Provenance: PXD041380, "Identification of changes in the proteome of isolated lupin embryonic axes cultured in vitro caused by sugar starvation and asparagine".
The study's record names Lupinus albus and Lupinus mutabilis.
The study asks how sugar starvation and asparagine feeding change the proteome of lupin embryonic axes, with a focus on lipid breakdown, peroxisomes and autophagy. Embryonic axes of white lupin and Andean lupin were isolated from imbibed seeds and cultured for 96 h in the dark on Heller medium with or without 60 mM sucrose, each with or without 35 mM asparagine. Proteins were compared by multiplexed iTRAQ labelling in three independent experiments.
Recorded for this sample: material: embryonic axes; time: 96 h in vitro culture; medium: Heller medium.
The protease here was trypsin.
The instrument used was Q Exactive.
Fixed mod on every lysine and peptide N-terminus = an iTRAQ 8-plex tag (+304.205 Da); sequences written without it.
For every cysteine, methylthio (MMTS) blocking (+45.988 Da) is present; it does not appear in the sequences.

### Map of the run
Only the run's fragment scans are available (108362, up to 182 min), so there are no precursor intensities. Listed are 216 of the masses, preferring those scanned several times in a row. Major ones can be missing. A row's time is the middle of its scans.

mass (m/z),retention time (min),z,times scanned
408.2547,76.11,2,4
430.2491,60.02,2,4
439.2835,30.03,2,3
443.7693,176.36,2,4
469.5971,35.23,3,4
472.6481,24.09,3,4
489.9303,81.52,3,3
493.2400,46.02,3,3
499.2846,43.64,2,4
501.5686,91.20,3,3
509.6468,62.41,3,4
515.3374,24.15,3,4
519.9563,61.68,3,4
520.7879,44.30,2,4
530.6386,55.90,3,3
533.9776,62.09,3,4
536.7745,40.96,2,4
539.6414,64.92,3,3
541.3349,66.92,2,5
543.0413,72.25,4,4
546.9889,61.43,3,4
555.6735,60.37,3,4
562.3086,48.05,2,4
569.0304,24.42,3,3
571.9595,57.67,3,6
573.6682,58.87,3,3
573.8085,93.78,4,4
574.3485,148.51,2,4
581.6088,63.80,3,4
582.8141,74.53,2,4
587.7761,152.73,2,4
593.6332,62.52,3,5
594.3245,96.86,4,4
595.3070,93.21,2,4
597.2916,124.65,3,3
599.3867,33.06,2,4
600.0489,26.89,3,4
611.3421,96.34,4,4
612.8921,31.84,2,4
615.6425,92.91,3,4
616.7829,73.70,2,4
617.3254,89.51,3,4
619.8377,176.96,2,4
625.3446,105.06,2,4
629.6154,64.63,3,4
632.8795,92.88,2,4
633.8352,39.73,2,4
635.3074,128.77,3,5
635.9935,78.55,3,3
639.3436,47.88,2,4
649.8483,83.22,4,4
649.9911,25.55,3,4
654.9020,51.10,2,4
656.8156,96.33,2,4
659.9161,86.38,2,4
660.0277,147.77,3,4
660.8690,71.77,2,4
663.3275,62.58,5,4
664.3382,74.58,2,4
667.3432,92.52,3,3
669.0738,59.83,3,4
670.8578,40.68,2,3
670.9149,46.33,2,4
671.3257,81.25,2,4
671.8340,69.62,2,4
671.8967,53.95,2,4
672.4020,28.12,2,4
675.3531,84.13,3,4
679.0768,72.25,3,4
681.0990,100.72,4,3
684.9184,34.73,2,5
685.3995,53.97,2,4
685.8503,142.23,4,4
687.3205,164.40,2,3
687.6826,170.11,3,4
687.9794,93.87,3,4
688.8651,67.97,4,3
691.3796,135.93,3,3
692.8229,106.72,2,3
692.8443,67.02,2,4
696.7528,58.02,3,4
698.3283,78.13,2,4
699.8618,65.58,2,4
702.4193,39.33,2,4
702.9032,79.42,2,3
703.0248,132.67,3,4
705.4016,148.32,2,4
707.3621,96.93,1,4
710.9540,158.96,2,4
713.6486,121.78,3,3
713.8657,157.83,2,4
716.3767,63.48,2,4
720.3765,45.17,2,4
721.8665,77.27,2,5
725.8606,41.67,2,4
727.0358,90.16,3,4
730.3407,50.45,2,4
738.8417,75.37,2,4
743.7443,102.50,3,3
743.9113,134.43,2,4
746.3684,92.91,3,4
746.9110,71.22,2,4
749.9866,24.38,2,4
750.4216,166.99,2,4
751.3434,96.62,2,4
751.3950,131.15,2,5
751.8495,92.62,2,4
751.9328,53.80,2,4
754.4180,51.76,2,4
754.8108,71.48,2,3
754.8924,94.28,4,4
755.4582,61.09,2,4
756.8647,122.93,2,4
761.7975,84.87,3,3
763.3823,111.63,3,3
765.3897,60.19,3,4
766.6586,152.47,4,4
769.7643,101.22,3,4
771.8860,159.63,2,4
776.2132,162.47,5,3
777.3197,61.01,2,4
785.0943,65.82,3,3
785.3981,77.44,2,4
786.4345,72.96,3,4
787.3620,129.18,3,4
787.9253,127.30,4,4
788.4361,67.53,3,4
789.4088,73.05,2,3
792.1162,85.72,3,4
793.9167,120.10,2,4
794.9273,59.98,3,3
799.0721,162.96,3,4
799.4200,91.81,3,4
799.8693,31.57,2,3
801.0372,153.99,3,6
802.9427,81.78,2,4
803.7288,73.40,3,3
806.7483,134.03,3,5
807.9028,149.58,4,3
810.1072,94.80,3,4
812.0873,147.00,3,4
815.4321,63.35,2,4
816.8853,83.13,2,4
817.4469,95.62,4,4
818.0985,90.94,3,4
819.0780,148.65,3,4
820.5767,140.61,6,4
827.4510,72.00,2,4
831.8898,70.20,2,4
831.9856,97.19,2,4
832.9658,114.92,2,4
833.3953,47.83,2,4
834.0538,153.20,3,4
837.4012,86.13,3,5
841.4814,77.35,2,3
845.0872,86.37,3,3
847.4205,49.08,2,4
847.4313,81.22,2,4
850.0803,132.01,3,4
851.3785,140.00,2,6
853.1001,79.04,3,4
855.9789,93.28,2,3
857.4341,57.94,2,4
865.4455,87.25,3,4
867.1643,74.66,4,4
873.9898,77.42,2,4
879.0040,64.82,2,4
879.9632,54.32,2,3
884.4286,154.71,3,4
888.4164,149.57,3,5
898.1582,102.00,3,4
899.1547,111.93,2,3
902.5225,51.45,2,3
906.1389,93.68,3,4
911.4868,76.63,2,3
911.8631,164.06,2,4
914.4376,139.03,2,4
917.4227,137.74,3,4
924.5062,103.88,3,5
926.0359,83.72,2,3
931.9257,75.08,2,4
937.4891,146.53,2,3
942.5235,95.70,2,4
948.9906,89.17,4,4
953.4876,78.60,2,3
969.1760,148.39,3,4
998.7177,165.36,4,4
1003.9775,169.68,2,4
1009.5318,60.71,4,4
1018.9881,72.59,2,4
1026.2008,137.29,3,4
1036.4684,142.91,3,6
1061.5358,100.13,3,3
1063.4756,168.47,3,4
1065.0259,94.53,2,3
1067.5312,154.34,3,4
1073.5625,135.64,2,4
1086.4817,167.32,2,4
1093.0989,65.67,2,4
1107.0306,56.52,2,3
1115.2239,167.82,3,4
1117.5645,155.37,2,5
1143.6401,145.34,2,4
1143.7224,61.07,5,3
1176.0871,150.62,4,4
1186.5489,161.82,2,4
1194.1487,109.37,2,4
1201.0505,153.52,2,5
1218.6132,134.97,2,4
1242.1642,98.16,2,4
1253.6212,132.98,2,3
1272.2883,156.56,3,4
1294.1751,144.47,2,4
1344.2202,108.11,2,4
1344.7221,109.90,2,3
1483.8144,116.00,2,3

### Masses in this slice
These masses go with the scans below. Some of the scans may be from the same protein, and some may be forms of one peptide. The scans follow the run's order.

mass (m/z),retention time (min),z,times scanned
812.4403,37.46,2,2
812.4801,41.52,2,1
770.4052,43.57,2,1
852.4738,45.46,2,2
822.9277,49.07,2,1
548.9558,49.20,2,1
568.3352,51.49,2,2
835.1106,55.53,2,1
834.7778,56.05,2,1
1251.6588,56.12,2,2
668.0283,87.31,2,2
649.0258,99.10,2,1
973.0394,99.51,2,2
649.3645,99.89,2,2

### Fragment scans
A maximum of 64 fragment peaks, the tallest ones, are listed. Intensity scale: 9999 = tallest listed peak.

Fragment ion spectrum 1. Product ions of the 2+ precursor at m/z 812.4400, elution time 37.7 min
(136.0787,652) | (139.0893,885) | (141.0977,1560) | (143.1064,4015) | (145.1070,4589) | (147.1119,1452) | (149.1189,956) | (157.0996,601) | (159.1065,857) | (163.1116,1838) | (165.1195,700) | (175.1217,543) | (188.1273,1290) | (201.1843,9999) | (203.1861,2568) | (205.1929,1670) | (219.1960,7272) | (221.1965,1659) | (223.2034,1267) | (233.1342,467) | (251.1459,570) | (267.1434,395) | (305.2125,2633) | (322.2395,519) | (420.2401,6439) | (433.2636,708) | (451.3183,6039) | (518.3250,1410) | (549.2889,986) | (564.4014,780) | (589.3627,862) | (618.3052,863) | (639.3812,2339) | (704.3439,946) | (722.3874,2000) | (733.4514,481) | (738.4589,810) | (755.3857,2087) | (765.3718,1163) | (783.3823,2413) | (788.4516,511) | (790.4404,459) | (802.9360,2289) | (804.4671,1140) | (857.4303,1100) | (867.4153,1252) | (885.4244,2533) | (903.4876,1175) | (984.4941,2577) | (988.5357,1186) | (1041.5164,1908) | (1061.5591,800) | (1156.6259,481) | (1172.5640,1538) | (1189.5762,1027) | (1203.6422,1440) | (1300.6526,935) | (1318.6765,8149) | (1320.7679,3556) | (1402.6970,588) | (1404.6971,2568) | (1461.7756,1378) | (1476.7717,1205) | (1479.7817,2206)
Rank 1: DSQSYVGMK as its M+1 isotope
Confidence in the match: firm, 99%
Source protein: Putative methylenetetrahydrofolate dehydrogenase (NADP(+)), Methenyltetrahydrofolate cyclohydrolase (Lalb_Chr15g0078591, A0A6A5PAW7, Lupinus albus)
Assigned peaks:
m/z 451.3183: y1
m/z 639.3812: y3
m/z 988.5357: y6
m/z 1203.6422: y8
m/z 420.2401: b1
m/z 885.4244: b5
m/z 984.4941: b6
m/z 1041.5164: b7
m/z 1172.5640: b8
m/z 618.3052: b3-NH3
m/z 704.3439: b4-H2O
m/z 867.4153: b5-H2O
m/z 857.4303: a5
m/z 802.9360: precursor-H2O^2
m/z 136.0787: imm. Y
m/z 305.2125: whole tag

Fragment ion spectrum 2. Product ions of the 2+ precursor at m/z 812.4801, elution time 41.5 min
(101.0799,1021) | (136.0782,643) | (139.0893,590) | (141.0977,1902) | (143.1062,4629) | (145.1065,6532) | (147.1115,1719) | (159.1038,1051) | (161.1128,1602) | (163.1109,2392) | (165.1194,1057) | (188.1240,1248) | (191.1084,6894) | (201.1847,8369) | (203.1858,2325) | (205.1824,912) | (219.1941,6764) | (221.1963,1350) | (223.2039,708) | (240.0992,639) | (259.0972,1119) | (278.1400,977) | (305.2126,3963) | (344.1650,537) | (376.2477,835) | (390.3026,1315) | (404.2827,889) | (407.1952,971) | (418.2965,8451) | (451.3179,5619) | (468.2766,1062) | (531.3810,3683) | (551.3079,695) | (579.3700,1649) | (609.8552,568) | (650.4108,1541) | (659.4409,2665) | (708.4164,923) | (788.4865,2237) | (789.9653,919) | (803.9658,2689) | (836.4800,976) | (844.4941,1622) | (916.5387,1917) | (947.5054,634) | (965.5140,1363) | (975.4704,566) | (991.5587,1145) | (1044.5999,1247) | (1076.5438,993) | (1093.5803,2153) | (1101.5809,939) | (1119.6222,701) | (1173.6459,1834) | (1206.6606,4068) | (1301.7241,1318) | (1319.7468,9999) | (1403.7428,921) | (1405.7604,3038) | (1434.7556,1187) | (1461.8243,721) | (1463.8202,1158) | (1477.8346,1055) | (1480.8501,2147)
Rank 1: LLQEQQEK
Confidence in the match: firm, 99%
Source protein: RuvB-like helicase (Lalb_Chr14g0373181, A0A6A4PG52, Lupinus albus)
Assigned peaks:
m/z 451.3179: y1
m/z 708.4164: y3
m/z 836.4800: y4
m/z 965.5140: y5
m/z 1093.5803: y6
m/z 1206.6606: y7
m/z 418.2965: b1
m/z 531.3810: b2
m/z 659.4409: b3
m/z 788.4865: b4
m/z 916.5387: b5
m/z 1044.5999: b6
m/z 1173.6459: b7
m/z 947.5054: y5-H2O
m/z 1076.5438: y6-NH3
m/z 390.3026: a1
m/z 803.9658: precursor-NH3^2
m/z 305.2126: whole tag

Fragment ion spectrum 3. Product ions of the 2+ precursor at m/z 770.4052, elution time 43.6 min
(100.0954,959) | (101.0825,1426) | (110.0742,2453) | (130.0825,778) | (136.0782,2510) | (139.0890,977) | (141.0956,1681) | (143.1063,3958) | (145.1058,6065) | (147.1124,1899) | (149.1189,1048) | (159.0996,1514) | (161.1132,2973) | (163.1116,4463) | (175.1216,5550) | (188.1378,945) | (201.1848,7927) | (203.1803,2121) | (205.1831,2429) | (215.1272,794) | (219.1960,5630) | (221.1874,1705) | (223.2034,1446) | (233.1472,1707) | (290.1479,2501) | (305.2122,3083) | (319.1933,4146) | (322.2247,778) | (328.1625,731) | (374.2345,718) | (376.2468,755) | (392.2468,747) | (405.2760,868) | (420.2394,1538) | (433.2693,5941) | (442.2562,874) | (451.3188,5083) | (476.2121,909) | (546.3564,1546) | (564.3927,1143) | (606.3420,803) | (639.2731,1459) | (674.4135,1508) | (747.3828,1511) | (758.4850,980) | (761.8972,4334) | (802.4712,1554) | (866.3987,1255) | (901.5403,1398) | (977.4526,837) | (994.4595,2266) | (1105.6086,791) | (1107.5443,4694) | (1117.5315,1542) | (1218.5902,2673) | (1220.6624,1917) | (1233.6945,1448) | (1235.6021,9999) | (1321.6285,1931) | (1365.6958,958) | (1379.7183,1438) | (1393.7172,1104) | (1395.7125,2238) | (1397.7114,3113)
Rank 1: QLQQVYGEDR
Confidence in the match: firm, 99%
Source protein: Dolichol-phosphate mannosyltransferase subunit 1 (Lalb_Chr05g0218721, A0A6A5MI87, Lupinus albus)
Assigned peaks:
m/z 175.1216: y1
m/z 290.1479: y2
m/z 476.2121: y4
m/z 639.2731: y5
m/z 866.3987: y7
m/z 994.4595: y8
m/z 1107.5443: y9
m/z 433.2693: b1
m/z 546.3564: b2
m/z 674.4135: b3
m/z 802.4712: b4
m/z 901.5403: b5
m/z 1365.6958: b9
m/z 405.2760: a1
m/z 761.8972: precursor-NH3^2
m/z 136.0782: imm. Y
m/z 305.2122: whole tag

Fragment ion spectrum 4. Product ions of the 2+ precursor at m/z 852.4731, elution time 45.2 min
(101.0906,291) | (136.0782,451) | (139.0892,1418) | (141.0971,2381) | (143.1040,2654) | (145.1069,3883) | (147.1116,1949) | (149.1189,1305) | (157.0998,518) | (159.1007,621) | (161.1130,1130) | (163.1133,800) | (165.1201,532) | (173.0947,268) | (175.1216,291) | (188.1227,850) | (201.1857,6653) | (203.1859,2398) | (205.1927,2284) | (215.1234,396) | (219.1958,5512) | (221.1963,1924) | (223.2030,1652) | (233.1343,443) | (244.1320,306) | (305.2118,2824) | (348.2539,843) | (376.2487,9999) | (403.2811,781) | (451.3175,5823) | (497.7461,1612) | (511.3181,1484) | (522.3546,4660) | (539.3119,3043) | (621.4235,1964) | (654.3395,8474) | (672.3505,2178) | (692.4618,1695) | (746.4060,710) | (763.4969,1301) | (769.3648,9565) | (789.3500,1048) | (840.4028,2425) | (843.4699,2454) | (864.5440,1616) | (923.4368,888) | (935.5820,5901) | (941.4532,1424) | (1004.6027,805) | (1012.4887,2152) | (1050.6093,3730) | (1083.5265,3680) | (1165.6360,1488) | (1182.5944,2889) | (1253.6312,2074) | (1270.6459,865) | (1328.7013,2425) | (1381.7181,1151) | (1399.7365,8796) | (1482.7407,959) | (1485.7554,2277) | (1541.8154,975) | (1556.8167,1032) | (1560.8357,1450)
Rank 1: SFDDSNLIGK
Confidence in the match: firm, 98%
Source protein: non-specific serine/threonine protein kinase (LLUT_LOCUS2103, A0AAV1VWB3, Lupinus luteus)
Assigned peaks:
m/z 451.3175: y1
m/z 621.4235: y3
m/z 935.5820: y6
m/z 1050.6093: y7
m/z 1165.6360: y8
m/z 539.3119: b2
m/z 654.3395: b3
m/z 769.3648: b4
m/z 1083.5265: b7
m/z 1253.6312: b9
m/z 511.3181: a2
m/z 843.4699: precursor-H2O^2
m/z 305.2118: whole tag

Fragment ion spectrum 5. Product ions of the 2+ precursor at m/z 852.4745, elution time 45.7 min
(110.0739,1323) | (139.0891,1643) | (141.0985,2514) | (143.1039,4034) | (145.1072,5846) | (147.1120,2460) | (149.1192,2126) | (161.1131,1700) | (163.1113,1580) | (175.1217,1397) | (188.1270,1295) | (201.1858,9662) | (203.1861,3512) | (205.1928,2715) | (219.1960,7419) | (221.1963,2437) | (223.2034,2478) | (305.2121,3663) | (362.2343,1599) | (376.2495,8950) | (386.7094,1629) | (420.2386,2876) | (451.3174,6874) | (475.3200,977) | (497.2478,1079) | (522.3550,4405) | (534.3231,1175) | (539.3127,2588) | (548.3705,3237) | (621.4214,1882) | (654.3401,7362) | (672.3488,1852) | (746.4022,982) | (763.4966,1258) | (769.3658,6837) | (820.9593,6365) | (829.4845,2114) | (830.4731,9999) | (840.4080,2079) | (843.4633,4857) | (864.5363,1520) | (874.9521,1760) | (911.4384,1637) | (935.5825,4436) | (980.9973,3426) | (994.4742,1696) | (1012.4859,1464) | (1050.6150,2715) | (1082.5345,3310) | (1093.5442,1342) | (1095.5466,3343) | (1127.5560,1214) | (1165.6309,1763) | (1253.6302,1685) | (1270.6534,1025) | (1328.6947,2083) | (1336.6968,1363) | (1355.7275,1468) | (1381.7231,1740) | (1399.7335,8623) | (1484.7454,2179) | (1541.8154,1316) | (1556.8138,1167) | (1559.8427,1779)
Same precursor as scan 4. Shared peaks include that scan's b3, b4, b9, y1, y3, y6, y7 and y8.
Rank 1: SFDDSNLIGK
Confidence in the match: firm, 98%
Source protein: non-specific serine/threonine protein kinase (LLUT_LOCUS2103, A0AAV1VWB3, Lupinus luteus)
Assigned peaks:
m/z 451.3174: y1
m/z 621.4214: y3
m/z 935.5825: y6
m/z 1050.6150: y7
m/z 1165.6309: y8
m/z 539.3127: b2
m/z 654.3401: b3
m/z 769.3658: b4
m/z 1253.6302: b9
m/z 843.4633: precursor-H2O^2
m/z 305.2121: whole tag

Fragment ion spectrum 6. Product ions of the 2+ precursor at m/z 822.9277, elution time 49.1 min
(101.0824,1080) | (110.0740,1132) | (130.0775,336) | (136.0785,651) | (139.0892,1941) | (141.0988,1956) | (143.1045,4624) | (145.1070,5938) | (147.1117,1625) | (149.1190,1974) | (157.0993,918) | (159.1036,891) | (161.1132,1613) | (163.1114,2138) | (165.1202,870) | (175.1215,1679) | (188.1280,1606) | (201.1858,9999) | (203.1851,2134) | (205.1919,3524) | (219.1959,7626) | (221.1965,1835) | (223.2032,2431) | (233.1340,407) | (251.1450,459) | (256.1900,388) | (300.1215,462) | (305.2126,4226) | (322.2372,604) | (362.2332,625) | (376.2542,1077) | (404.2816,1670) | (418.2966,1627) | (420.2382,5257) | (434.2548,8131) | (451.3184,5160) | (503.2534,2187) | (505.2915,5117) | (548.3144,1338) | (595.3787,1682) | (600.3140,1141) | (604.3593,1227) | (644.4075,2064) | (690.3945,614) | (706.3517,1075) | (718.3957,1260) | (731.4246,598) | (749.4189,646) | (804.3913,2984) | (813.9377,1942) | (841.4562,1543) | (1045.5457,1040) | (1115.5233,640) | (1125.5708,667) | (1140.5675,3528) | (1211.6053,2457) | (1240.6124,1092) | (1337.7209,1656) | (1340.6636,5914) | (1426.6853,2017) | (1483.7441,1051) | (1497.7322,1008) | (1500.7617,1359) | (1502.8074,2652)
Rank 1: EAPSDLQCK
Confidence in the match: firm, 98%
Source protein: Putative major sperm protein (MSP) (Lalb_Chr03g0039821, A0A6A4QW97, Lupinus albus)
Assigned peaks:
m/z 451.3184: y1
m/z 600.3140: y2
m/z 841.4562: y4
m/z 1140.5675: y7
m/z 1211.6053: y8
m/z 434.2548: b1
m/z 505.2915: b2
m/z 1045.5457: b7
m/z 305.2126: whole tag

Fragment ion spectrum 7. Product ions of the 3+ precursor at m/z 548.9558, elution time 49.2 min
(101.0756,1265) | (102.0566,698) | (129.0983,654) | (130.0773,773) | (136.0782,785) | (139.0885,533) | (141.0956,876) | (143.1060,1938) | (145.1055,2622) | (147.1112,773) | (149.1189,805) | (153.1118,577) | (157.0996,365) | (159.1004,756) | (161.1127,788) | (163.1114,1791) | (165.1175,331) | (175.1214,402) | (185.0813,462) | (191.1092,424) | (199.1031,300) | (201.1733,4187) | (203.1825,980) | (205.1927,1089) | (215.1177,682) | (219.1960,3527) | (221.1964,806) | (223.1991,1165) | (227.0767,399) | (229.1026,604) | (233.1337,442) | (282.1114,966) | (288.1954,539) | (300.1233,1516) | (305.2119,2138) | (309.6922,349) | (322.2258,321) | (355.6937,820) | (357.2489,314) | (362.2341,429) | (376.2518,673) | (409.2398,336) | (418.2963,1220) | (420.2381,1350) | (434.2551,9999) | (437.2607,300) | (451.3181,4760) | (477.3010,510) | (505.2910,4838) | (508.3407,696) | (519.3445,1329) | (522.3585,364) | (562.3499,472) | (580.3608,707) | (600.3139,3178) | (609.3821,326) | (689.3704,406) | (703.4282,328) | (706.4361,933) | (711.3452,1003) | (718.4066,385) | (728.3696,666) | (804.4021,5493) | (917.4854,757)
Same neutral mass as scan 6, in a different charge state and at about the same time. Recurring here: scan 6's b1, b2, y1 and y2.
Rank 1: EAPSDLQCK
Confidence in the match: firm, 99%
Source protein: Putative major sperm protein (MSP) (Lalb_Chr03g0039821, A0A6A4QW97, Lupinus albus)
Assigned peaks:
m/z 451.3181: y1
m/z 600.3139: y2
m/z 728.3696: y3
m/z 434.2551: b1
m/z 505.2910: b2
m/z 689.3704: b4
m/z 804.4021: b5
m/z 917.4854: b6
m/z 711.3452: y3-NH3
m/z 477.3010: a2
m/z 305.2119: whole tag

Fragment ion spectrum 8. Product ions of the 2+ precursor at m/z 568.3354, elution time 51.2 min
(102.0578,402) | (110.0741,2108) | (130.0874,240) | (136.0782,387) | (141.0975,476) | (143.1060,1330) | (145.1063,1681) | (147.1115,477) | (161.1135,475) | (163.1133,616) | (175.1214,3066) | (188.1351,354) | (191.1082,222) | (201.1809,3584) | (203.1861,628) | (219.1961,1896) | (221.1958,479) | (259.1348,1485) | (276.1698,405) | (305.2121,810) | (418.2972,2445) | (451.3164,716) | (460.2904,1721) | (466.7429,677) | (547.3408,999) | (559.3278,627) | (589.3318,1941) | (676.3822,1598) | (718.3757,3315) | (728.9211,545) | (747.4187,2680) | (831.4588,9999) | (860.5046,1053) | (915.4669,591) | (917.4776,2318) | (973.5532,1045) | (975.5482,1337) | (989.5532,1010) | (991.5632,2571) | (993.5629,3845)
Rank 1: LEEAITR
Confidence in the match: firm, 99%
Source protein: 26S proteasome non-ATPase regulatory subunit 1 homolog (Lalb_Chr16g0387381, A0A6A4PBP6, Lupinus albus)
Assigned peaks:
m/z 175.1214: y1
m/z 276.1698: y2
m/z 460.2904: y4
m/z 589.3318: y5
m/z 718.3757: y6
m/z 418.2972: b1
m/z 547.3408: b2
m/z 676.3822: b3
m/z 747.4187: b4
m/z 860.5046: b5
m/z 559.3278: precursor-H2O^2
m/z 305.2121: whole tag

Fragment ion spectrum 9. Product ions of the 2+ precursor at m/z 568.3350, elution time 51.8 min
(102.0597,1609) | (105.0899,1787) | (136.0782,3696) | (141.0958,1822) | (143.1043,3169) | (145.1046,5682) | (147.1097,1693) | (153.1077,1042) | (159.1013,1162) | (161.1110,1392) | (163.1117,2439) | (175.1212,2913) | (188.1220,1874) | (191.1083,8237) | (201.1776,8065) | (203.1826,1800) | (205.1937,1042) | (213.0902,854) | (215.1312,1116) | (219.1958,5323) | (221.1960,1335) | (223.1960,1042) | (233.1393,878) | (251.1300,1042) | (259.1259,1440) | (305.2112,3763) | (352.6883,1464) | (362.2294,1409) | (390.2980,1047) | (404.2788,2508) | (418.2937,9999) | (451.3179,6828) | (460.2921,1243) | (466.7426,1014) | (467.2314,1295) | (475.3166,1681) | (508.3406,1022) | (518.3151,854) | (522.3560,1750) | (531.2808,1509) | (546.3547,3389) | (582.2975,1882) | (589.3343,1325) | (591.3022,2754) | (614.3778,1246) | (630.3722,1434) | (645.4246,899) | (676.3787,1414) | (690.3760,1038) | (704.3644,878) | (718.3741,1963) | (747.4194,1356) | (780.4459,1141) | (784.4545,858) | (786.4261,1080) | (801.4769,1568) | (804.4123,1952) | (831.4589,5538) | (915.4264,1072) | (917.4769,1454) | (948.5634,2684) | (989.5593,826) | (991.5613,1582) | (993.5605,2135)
Same precursor as scan 8. The peaks in common include that scan's b1, b3, b4, y1, y4, y5 and y6.
Rank 1: LEEAITR
Confidence in the match: good, 95%
Source protein: 26S proteasome non-ATPase regulatory subunit 1 homolog (Lalb_Chr16g0387381, A0A6A4PBP6, Lupinus albus)
Assigned peaks:
m/z 175.1212: y1
m/z 460.2921: y4
m/z 589.3343: y5
m/z 718.3741: y6
m/z 418.2937: b1
m/z 676.3787: b3
m/z 747.4194: b4
m/z 390.2980: a1
m/z 305.2112: whole tag

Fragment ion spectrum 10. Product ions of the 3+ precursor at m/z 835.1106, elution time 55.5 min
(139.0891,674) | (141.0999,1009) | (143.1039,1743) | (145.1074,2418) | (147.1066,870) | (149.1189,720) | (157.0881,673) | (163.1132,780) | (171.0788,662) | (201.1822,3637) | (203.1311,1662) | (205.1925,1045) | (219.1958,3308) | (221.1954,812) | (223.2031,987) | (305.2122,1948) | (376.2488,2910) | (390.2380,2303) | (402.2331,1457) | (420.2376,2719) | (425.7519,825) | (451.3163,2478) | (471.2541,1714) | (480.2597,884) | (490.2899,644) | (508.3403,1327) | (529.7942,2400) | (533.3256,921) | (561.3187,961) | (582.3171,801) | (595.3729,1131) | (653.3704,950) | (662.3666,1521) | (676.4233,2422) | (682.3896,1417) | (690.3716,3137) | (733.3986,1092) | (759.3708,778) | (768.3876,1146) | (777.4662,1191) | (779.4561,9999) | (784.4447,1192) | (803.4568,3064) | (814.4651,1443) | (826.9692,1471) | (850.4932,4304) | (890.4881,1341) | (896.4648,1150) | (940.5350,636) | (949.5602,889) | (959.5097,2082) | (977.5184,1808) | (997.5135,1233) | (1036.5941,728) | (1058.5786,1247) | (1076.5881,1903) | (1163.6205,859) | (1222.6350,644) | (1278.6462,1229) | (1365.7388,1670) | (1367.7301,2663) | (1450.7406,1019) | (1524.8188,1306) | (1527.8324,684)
Rank 1: ANAEISSVSDSTSVAPSSGK as its M+1 isotope
Confidence in the match: firm, 99%
Source protein: 26S proteasome non-ATPase regulatory subunit 1 homolog (Lalb_Chr16g0387381, A0A6A4PBP6, Lupinus albus)
Assigned peaks:
m/z 451.3163: y1
m/z 508.3403: y2
m/z 595.3729: y3
m/z 779.4561: y5
m/z 850.4932: y6
m/z 425.7519: y6^2
m/z 949.5602: y7
m/z 1036.5941: y8
m/z 376.2488: b1
m/z 490.2899: b2
m/z 690.3716: b4
m/z 803.4568: b5
m/z 890.4881: b6
m/z 977.5184: b7
m/z 1076.5881: b8
m/z 1163.6205: b9
m/z 1278.6462: b10
m/z 959.5097: b7-H2O
m/z 1058.5786: b8-H2O
m/z 305.2122: whole tag

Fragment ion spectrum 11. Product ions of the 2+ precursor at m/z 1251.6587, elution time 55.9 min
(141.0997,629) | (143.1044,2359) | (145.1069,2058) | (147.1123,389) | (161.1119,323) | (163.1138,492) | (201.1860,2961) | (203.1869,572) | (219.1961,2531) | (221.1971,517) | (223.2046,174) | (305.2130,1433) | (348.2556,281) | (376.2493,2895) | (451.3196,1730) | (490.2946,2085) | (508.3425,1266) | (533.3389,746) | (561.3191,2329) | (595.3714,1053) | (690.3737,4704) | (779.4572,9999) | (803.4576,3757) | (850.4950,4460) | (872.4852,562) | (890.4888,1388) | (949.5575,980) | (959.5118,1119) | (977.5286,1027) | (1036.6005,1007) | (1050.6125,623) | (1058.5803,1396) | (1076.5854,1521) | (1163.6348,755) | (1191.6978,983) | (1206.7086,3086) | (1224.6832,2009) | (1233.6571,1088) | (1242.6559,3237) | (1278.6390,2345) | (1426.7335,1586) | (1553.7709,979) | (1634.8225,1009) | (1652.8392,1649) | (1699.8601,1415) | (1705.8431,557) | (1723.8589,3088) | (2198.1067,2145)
Rank 1: ANAEISSVSDSTSVAPSSGK
Confidence in the match: firm, 99%
Source protein: 26S proteasome non-ATPase regulatory subunit 1 homolog (Lalb_Chr16g0387381, A0A6A4PBP6, Lupinus albus)
Assigned peaks:
m/z 451.3196: y1
m/z 508.3425: y2
m/z 595.3714: y3
m/z 779.4572: y5
m/z 850.4950: y6
m/z 949.5575: y7
m/z 1036.6005: y8
m/z 1224.6832: y10
m/z 1426.7335: y12
m/z 1699.8601: y15
m/z 376.2493: b1
m/z 490.2946: b2
m/z 561.3191: b3
m/z 690.3737: b4
m/z 803.4576: b5
m/z 890.4888: b6
m/z 977.5286: b7
m/z 1076.5854: b8
m/z 1163.6348: b9
m/z 1278.6390: b10
m/z 1553.7709: b13
m/z 1652.8392: b14
m/z 1723.8589: b15
m/z 872.4852: b6-H2O
m/z 959.5118: b7-H2O
m/z 1058.5803: b8-H2O
m/z 1634.8225: b14-H2O
m/z 1705.8431: b15-H2O
m/z 348.2556: a1
m/z 533.3389: a3
m/z 1242.6559: precursor-H2O^2
m/z 305.2130: whole tag

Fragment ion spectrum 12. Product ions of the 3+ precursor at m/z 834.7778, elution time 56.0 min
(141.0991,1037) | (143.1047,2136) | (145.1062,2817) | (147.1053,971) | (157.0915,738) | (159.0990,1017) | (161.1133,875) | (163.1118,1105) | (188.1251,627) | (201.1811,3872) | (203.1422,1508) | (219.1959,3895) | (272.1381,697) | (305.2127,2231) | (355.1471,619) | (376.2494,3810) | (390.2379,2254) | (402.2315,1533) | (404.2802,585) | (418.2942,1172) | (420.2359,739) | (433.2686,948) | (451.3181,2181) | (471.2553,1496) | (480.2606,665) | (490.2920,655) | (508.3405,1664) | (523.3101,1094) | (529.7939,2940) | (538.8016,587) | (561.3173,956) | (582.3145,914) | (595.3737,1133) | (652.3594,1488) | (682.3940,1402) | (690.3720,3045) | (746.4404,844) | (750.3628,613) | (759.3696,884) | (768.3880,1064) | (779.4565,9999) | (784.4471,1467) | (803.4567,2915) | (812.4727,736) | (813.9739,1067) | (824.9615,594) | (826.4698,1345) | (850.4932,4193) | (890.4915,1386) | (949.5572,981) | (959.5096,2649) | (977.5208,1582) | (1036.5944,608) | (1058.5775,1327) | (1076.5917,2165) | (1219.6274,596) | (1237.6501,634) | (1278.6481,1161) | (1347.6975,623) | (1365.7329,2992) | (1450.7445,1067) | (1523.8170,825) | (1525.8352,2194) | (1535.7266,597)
The same neutral mass as scan 11, at another charge and at about the same time. The peaks in common include that scan's b10, y1, y2, y3, y5, y6, y7 and y8.
Rank 1: ANAEISSVSDSTSVAPSSGK
Confidence in the match: firm, 99%
Source protein: 26S proteasome non-ATPase regulatory subunit 1 homolog (Lalb_Chr16g0387381, A0A6A4PBP6, Lupinus albus)
Assigned peaks:
m/z 451.3181: y1
m/z 508.3405: y2
m/z 595.3737: y3
m/z 779.4565: y5
m/z 850.4932: y6
m/z 949.5572: y7
m/z 1036.5944: y8
m/z 376.2494: b1
m/z 490.2920: b2
m/z 690.3720: b4
m/z 803.4567: b5
m/z 890.4915: b6
m/z 977.5208: b7
m/z 1076.5917: b8
m/z 1278.6481: b10
m/z 959.5096: b7-H2O
m/z 1058.5775: b8-H2O
m/z 305.2127: whole tag

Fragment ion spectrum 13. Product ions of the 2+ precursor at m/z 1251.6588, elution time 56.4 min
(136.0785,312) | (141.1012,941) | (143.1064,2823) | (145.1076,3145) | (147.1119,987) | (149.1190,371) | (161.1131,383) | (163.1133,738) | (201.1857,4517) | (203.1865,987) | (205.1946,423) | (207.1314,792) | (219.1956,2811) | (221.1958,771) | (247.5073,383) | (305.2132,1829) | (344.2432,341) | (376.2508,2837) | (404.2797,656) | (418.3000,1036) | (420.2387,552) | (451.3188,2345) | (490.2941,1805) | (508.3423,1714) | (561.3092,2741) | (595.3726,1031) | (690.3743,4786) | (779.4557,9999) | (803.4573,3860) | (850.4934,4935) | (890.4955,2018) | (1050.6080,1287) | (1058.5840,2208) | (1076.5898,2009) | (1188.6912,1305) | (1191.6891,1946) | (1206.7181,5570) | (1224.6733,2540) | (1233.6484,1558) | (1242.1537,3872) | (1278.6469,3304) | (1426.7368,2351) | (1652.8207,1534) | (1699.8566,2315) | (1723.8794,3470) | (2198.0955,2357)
The same precursor as scan 11. The peaks in common include scan 11's y1, y2, y3, y5, y6, y10, y12 and y15.
Rank 1: ANAEISSVSDSTSVAPSSGK
Confidence in the match: firm, 99%
Source protein: 26S proteasome non-ATPase regulatory subunit 1 homolog (Lalb_Chr16g0387381, A0A6A4PBP6, Lupinus albus)
Assigned peaks:
m/z 451.3188: y1
m/z 508.3423: y2
m/z 595.3726: y3
m/z 779.4557: y5
m/z 850.4934: y6
m/z 1224.6733: y10
m/z 1426.7368: y12
m/z 1699.8566: y15
m/z 376.2508: b1
m/z 490.2941: b2
m/z 690.3743: b4
m/z 803.4573: b5
m/z 890.4955: b6
m/z 1076.5898: b8
m/z 1278.6469: b10
m/z 1652.8207: b14
m/z 1723.8794: b15
m/z 1058.5840: b8-H2O
m/z 305.2132: whole tag

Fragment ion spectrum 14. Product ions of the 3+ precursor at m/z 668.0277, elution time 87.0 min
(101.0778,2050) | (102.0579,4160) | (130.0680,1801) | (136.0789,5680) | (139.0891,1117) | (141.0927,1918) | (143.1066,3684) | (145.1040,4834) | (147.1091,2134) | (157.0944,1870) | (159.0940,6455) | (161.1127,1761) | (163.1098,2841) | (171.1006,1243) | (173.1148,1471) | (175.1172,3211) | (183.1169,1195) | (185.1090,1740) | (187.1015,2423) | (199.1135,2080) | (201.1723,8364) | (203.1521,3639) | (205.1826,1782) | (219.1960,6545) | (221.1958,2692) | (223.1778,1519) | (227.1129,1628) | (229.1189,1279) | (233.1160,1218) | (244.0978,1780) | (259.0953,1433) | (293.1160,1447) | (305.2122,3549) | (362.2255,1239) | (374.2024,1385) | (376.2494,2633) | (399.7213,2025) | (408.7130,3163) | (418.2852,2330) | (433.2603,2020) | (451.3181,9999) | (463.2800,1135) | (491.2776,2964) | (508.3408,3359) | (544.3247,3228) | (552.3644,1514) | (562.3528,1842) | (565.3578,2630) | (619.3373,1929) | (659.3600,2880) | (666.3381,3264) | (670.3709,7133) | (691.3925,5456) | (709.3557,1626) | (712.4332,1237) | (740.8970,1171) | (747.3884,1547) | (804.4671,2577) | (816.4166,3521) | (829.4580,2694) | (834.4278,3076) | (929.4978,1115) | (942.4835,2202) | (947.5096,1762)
Rank 1: ADQQSILDDFNK
Confidence in the match: firm, 99%
Source protein: Putative vps53-like protein (Lalb_Chr18g0057621, A0A6A4P563, Lupinus albus)
Assigned peaks:
m/z 451.3181: y1
m/z 565.3578: y2
m/z 712.4332: y3
m/z 942.4835: y5
m/z 376.2494: b1
m/z 491.2776: b2
m/z 619.3373: b3
m/z 747.3884: b4
m/z 834.4278: b5
m/z 947.5096: b6
m/z 816.4166: b5-H2O
m/z 929.4978: b6-H2O
m/z 463.2800: a2
m/z 305.2122: whole tag

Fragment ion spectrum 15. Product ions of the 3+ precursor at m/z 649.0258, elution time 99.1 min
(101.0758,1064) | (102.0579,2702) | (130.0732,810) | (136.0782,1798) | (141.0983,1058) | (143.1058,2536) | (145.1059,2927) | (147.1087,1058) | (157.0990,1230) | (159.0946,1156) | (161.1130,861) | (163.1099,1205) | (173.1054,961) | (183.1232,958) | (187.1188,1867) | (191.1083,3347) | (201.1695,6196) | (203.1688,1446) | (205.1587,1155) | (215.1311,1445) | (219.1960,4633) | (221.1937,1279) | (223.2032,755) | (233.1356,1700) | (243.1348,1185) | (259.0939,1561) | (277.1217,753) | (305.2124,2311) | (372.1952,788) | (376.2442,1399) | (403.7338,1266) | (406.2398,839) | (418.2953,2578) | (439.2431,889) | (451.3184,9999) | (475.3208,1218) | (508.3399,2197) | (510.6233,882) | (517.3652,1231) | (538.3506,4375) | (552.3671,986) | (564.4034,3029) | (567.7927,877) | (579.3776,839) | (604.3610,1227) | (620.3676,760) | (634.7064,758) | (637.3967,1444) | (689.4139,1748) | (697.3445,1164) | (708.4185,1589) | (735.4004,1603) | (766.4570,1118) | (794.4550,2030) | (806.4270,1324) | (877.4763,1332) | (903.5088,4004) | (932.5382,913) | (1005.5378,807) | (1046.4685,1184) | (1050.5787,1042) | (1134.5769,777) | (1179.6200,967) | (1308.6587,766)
Rank 1: LVGDVDFEEVSK
Confidence in the match: good, 90%
Source protein: Putative methylenetetrahydrofolate dehydrogenase (NADP(+)), Methenyltetrahydrofolate cyclohydrolase (Lalb_Chr15g0078591, A0A6A5PAW7, Lupinus albus)
Assigned peaks:
m/z 451.3184: y1
m/z 538.3506: y2
m/z 766.4570: y4
m/z 418.2953: b1
m/z 517.3652: b2
m/z 689.4139: b4
m/z 903.5088: b6
m/z 1050.5787: b7
m/z 1179.6200: b8
m/z 1308.6587: b9
m/z 305.2124: whole tag

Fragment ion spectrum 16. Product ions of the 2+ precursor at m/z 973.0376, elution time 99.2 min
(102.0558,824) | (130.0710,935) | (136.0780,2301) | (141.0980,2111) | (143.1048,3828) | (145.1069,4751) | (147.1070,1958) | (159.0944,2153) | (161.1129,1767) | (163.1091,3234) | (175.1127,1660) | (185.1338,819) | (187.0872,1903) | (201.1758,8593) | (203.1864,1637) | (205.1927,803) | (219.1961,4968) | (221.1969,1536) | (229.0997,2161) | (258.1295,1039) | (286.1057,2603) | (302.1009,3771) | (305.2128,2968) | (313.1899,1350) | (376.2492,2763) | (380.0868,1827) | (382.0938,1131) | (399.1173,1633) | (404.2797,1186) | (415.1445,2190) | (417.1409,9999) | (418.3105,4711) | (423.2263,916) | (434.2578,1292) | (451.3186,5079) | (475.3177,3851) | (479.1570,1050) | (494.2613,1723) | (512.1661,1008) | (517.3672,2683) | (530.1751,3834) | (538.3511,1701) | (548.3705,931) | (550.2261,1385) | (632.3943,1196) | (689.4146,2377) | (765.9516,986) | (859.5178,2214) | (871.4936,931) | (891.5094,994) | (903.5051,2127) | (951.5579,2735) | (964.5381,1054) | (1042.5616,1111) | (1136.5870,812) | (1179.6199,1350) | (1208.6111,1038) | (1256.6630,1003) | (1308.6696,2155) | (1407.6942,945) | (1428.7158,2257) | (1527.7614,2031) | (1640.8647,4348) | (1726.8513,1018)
The same neutral mass as scan 15, at another charge and at about the same time. The peaks in common include that scan's b2, b4, b6, b8, b9, y1 and y2.
Rank 1: LVGDVDFEEVSK
Confidence in the match: firm, 99%
Source protein: Putative methylenetetrahydrofolate dehydrogenase (NADP(+)), Methenyltetrahydrofolate cyclohydrolase (Lalb_Chr15g0078591, A0A6A5PAW7, Lupinus albus)
Assigned peaks:
m/z 451.3186: y1
m/z 538.3511: y2
m/z 1042.5616: y6
m/z 1256.6630: y8
m/z 1428.7158: y10
m/z 1527.7614: y11
m/z 517.3672: b2
m/z 689.4146: b4
m/z 903.5051: b6
m/z 1179.6199: b8
m/z 1308.6696: b9
m/z 964.5381: precursor-NH3^2
m/z 102.0558: imm. E
m/z 305.2128: whole tag

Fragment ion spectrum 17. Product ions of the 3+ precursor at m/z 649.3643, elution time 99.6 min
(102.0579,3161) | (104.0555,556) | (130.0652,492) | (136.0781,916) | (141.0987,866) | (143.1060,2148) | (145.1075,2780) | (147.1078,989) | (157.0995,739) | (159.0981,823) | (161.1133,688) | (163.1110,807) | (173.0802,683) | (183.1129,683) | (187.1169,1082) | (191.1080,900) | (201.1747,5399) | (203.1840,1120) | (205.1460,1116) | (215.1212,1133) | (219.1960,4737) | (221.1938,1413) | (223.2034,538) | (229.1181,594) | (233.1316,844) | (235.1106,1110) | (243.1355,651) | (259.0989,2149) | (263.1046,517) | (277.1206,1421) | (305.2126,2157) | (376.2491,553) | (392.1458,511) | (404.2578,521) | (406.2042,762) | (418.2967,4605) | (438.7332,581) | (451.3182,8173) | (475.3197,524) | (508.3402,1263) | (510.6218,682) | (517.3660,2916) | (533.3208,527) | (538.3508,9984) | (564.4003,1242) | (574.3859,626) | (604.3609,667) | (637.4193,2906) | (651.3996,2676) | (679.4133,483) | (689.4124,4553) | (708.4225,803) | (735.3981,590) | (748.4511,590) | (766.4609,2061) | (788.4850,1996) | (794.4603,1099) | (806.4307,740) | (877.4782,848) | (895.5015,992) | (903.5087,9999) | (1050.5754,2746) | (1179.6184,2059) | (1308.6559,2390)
Rank 1: LVGDVDFEEVSK as its M+1 isotope
Confidence in the match: firm, 99%
Source protein: Putative methylenetetrahydrofolate dehydrogenase (NADP(+)), Methenyltetrahydrofolate cyclohydrolase (Lalb_Chr15g0078591, A0A6A5PAW7, Lupinus albus)
Assigned peaks:
m/z 451.3182: y1
m/z 538.3508: y2
m/z 637.4193: y3
m/z 766.4609: y4
m/z 895.5015: y5
m/z 418.2967: b1
m/z 517.3660: b2
m/z 574.3859: b3
m/z 689.4124: b4
m/z 788.4850: b5
m/z 903.5087: b6
m/z 1050.5754: b7
m/z 1179.6184: b8
m/z 1308.6559: b9
m/z 748.4511: y4-H2O
m/z 229.1181: internal EV
m/z 263.1046: internal DF
m/z 277.1206: internal FE
m/z 392.1458: internal DFE
m/z 305.2126: whole tag

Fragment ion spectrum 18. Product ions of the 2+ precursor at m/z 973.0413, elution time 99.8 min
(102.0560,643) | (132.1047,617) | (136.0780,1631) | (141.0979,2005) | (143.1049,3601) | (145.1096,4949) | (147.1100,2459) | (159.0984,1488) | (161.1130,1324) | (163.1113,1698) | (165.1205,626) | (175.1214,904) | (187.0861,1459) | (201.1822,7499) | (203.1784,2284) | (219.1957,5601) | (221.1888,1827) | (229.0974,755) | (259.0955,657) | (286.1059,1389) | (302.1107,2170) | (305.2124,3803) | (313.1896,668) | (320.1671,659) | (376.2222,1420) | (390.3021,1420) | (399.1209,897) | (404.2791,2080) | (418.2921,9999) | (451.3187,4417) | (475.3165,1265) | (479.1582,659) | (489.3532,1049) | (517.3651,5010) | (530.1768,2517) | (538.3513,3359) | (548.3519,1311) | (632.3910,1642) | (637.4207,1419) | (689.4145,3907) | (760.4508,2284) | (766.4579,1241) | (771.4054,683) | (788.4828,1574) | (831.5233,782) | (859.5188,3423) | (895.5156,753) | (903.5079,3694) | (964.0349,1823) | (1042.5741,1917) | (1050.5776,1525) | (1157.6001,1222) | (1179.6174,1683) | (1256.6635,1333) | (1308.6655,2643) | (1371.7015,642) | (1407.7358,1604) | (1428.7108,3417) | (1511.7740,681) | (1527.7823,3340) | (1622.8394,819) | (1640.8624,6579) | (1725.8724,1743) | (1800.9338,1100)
Same precursor as scan 16. Shared peaks include scan 16's b8, b9, y1, y2, y6, y8, y10 and y11.
Rank 1: LVGDVDFEEVSK
Confidence in the match: firm, 99%
Source protein: Putative methylenetetrahydrofolate dehydrogenase (NADP(+)), Methenyltetrahydrofolate cyclohydrolase (Lalb_Chr15g0078591, A0A6A5PAW7, Lupinus albus)
Assigned peaks:
m/z 451.3187: y1
m/z 538.3513: y2
m/z 637.4207: y3
m/z 766.4579: y4
m/z 895.5156: y5
m/z 1042.5741: y6
m/z 1157.6001: y7
m/z 1256.6635: y8
m/z 1371.7015: y9
m/z 1428.7108: y10
m/z 1527.7823: y11
m/z 418.2921: b1
m/z 517.3651: b2
m/z 689.4145: b4
m/z 788.4828: b5
m/z 903.5079: b6
m/z 1050.5776: b7
m/z 1179.6174: b8
m/z 1308.6655: b9
m/z 1407.7358: b10
m/z 390.3021: a1
m/z 964.0349: precursor-H2O^2
m/z 102.0560: imm. E
m/z 305.2124: whole tag

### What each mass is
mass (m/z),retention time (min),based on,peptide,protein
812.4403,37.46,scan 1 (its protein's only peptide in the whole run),DSQSYVGMK as its M+1 isotope,"Putative methylenetetrahydrofolate dehydrogenase (NADP(+)), Methenyltetrahydrofolate cyclohydrolase (A0A6A5PAW7) (rests on one peptide)"
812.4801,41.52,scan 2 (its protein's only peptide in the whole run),LLQEQQEK,RuvB-like helicase (A0A6A4PG52) (rests on one peptide)
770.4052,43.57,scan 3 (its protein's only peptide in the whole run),QLQQVYGEDR,Dolichol-phosphate mannosyltransferase subunit 1 (A0A6A5MI87) (rests on one peptide)
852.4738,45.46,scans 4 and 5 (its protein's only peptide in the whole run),SFDDSNLIGK,non-specific serine/threonine protein kinase (A0AAV1VWB3) (rests on one peptide)
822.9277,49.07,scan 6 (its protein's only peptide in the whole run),EAPSDLQCK,Putative major sperm protein (MSP) (A0A6A4QW97) (rests on one peptide)
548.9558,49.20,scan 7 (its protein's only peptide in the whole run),EAPSDLQCK,Putative major sperm protein (MSP) (A0A6A4QW97) (rests on one peptide)
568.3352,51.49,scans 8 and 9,LEEAITR,26S proteasome non-ATPase regulatory subunit 1 homolog (A0A6A4PBP6)
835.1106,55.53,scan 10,ANAEISSVSDSTSVAPSSGK as its M+1 isotope,26S proteasome non-ATPase regulatory subunit 1 homolog (A0A6A4PBP6)
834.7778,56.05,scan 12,ANAEISSVSDSTSVAPSSGK,26S proteasome non-ATPase regulatory subunit 1 homolog (A0A6A4PBP6)
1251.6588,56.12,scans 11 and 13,ANAEISSVSDSTSVAPSSGK,26S proteasome non-ATPase regulatory subunit 1 homolog (A0A6A4PBP6)
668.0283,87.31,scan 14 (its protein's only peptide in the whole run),ADQQSILDDFNK,Putative vps53-like protein (A0A6A4P563) (rests on one peptide)
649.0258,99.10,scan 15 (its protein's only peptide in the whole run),LVGDVDFEEVSK,"Putative methylenetetrahydrofolate dehydrogenase (NADP(+)), Methenyltetrahydrofolate cyclohydrolase (A0A6A5PAW7) (rests on one peptide)"
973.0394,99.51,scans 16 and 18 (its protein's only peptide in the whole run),LVGDVDFEEVSK,"Putative methylenetetrahydrofolate dehydrogenase (NADP(+)), Methenyltetrahydrofolate cyclohydrolase (A0A6A5PAW7) (rests on one peptide)"
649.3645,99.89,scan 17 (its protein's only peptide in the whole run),LVGDVDFEEVSK as its M+1 isotope,"Putative methylenetetrahydrofolate dehydrogenase (NADP(+)), Methenyltetrahydrofolate cyclohydrolase (A0A6A5PAW7) (rests on one peptide)"

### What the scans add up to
- Scans 1, 15, 16, 17 and 18: 2 peptides of Putative methylenetetrahydrofolate dehydrogenase (NADP(+)), Methenyltetrahydrofolate cyclohydrolase (Lalb_Chr15g0078591, A0A6A5PAW7, Lupinus albus). These scans cover residues 45-53 and 247-258 of its 294 residues.
- Scans 8, 9, 10, 11, 12 and 13: 2 peptides of 26S proteasome non-ATPase regulatory subunit 1 homolog (Lalb_Chr16g0387381, A0A6A4PBP6, Lupinus albus). These scans cover residues 169-175 and 866-885 of its 1006 residues.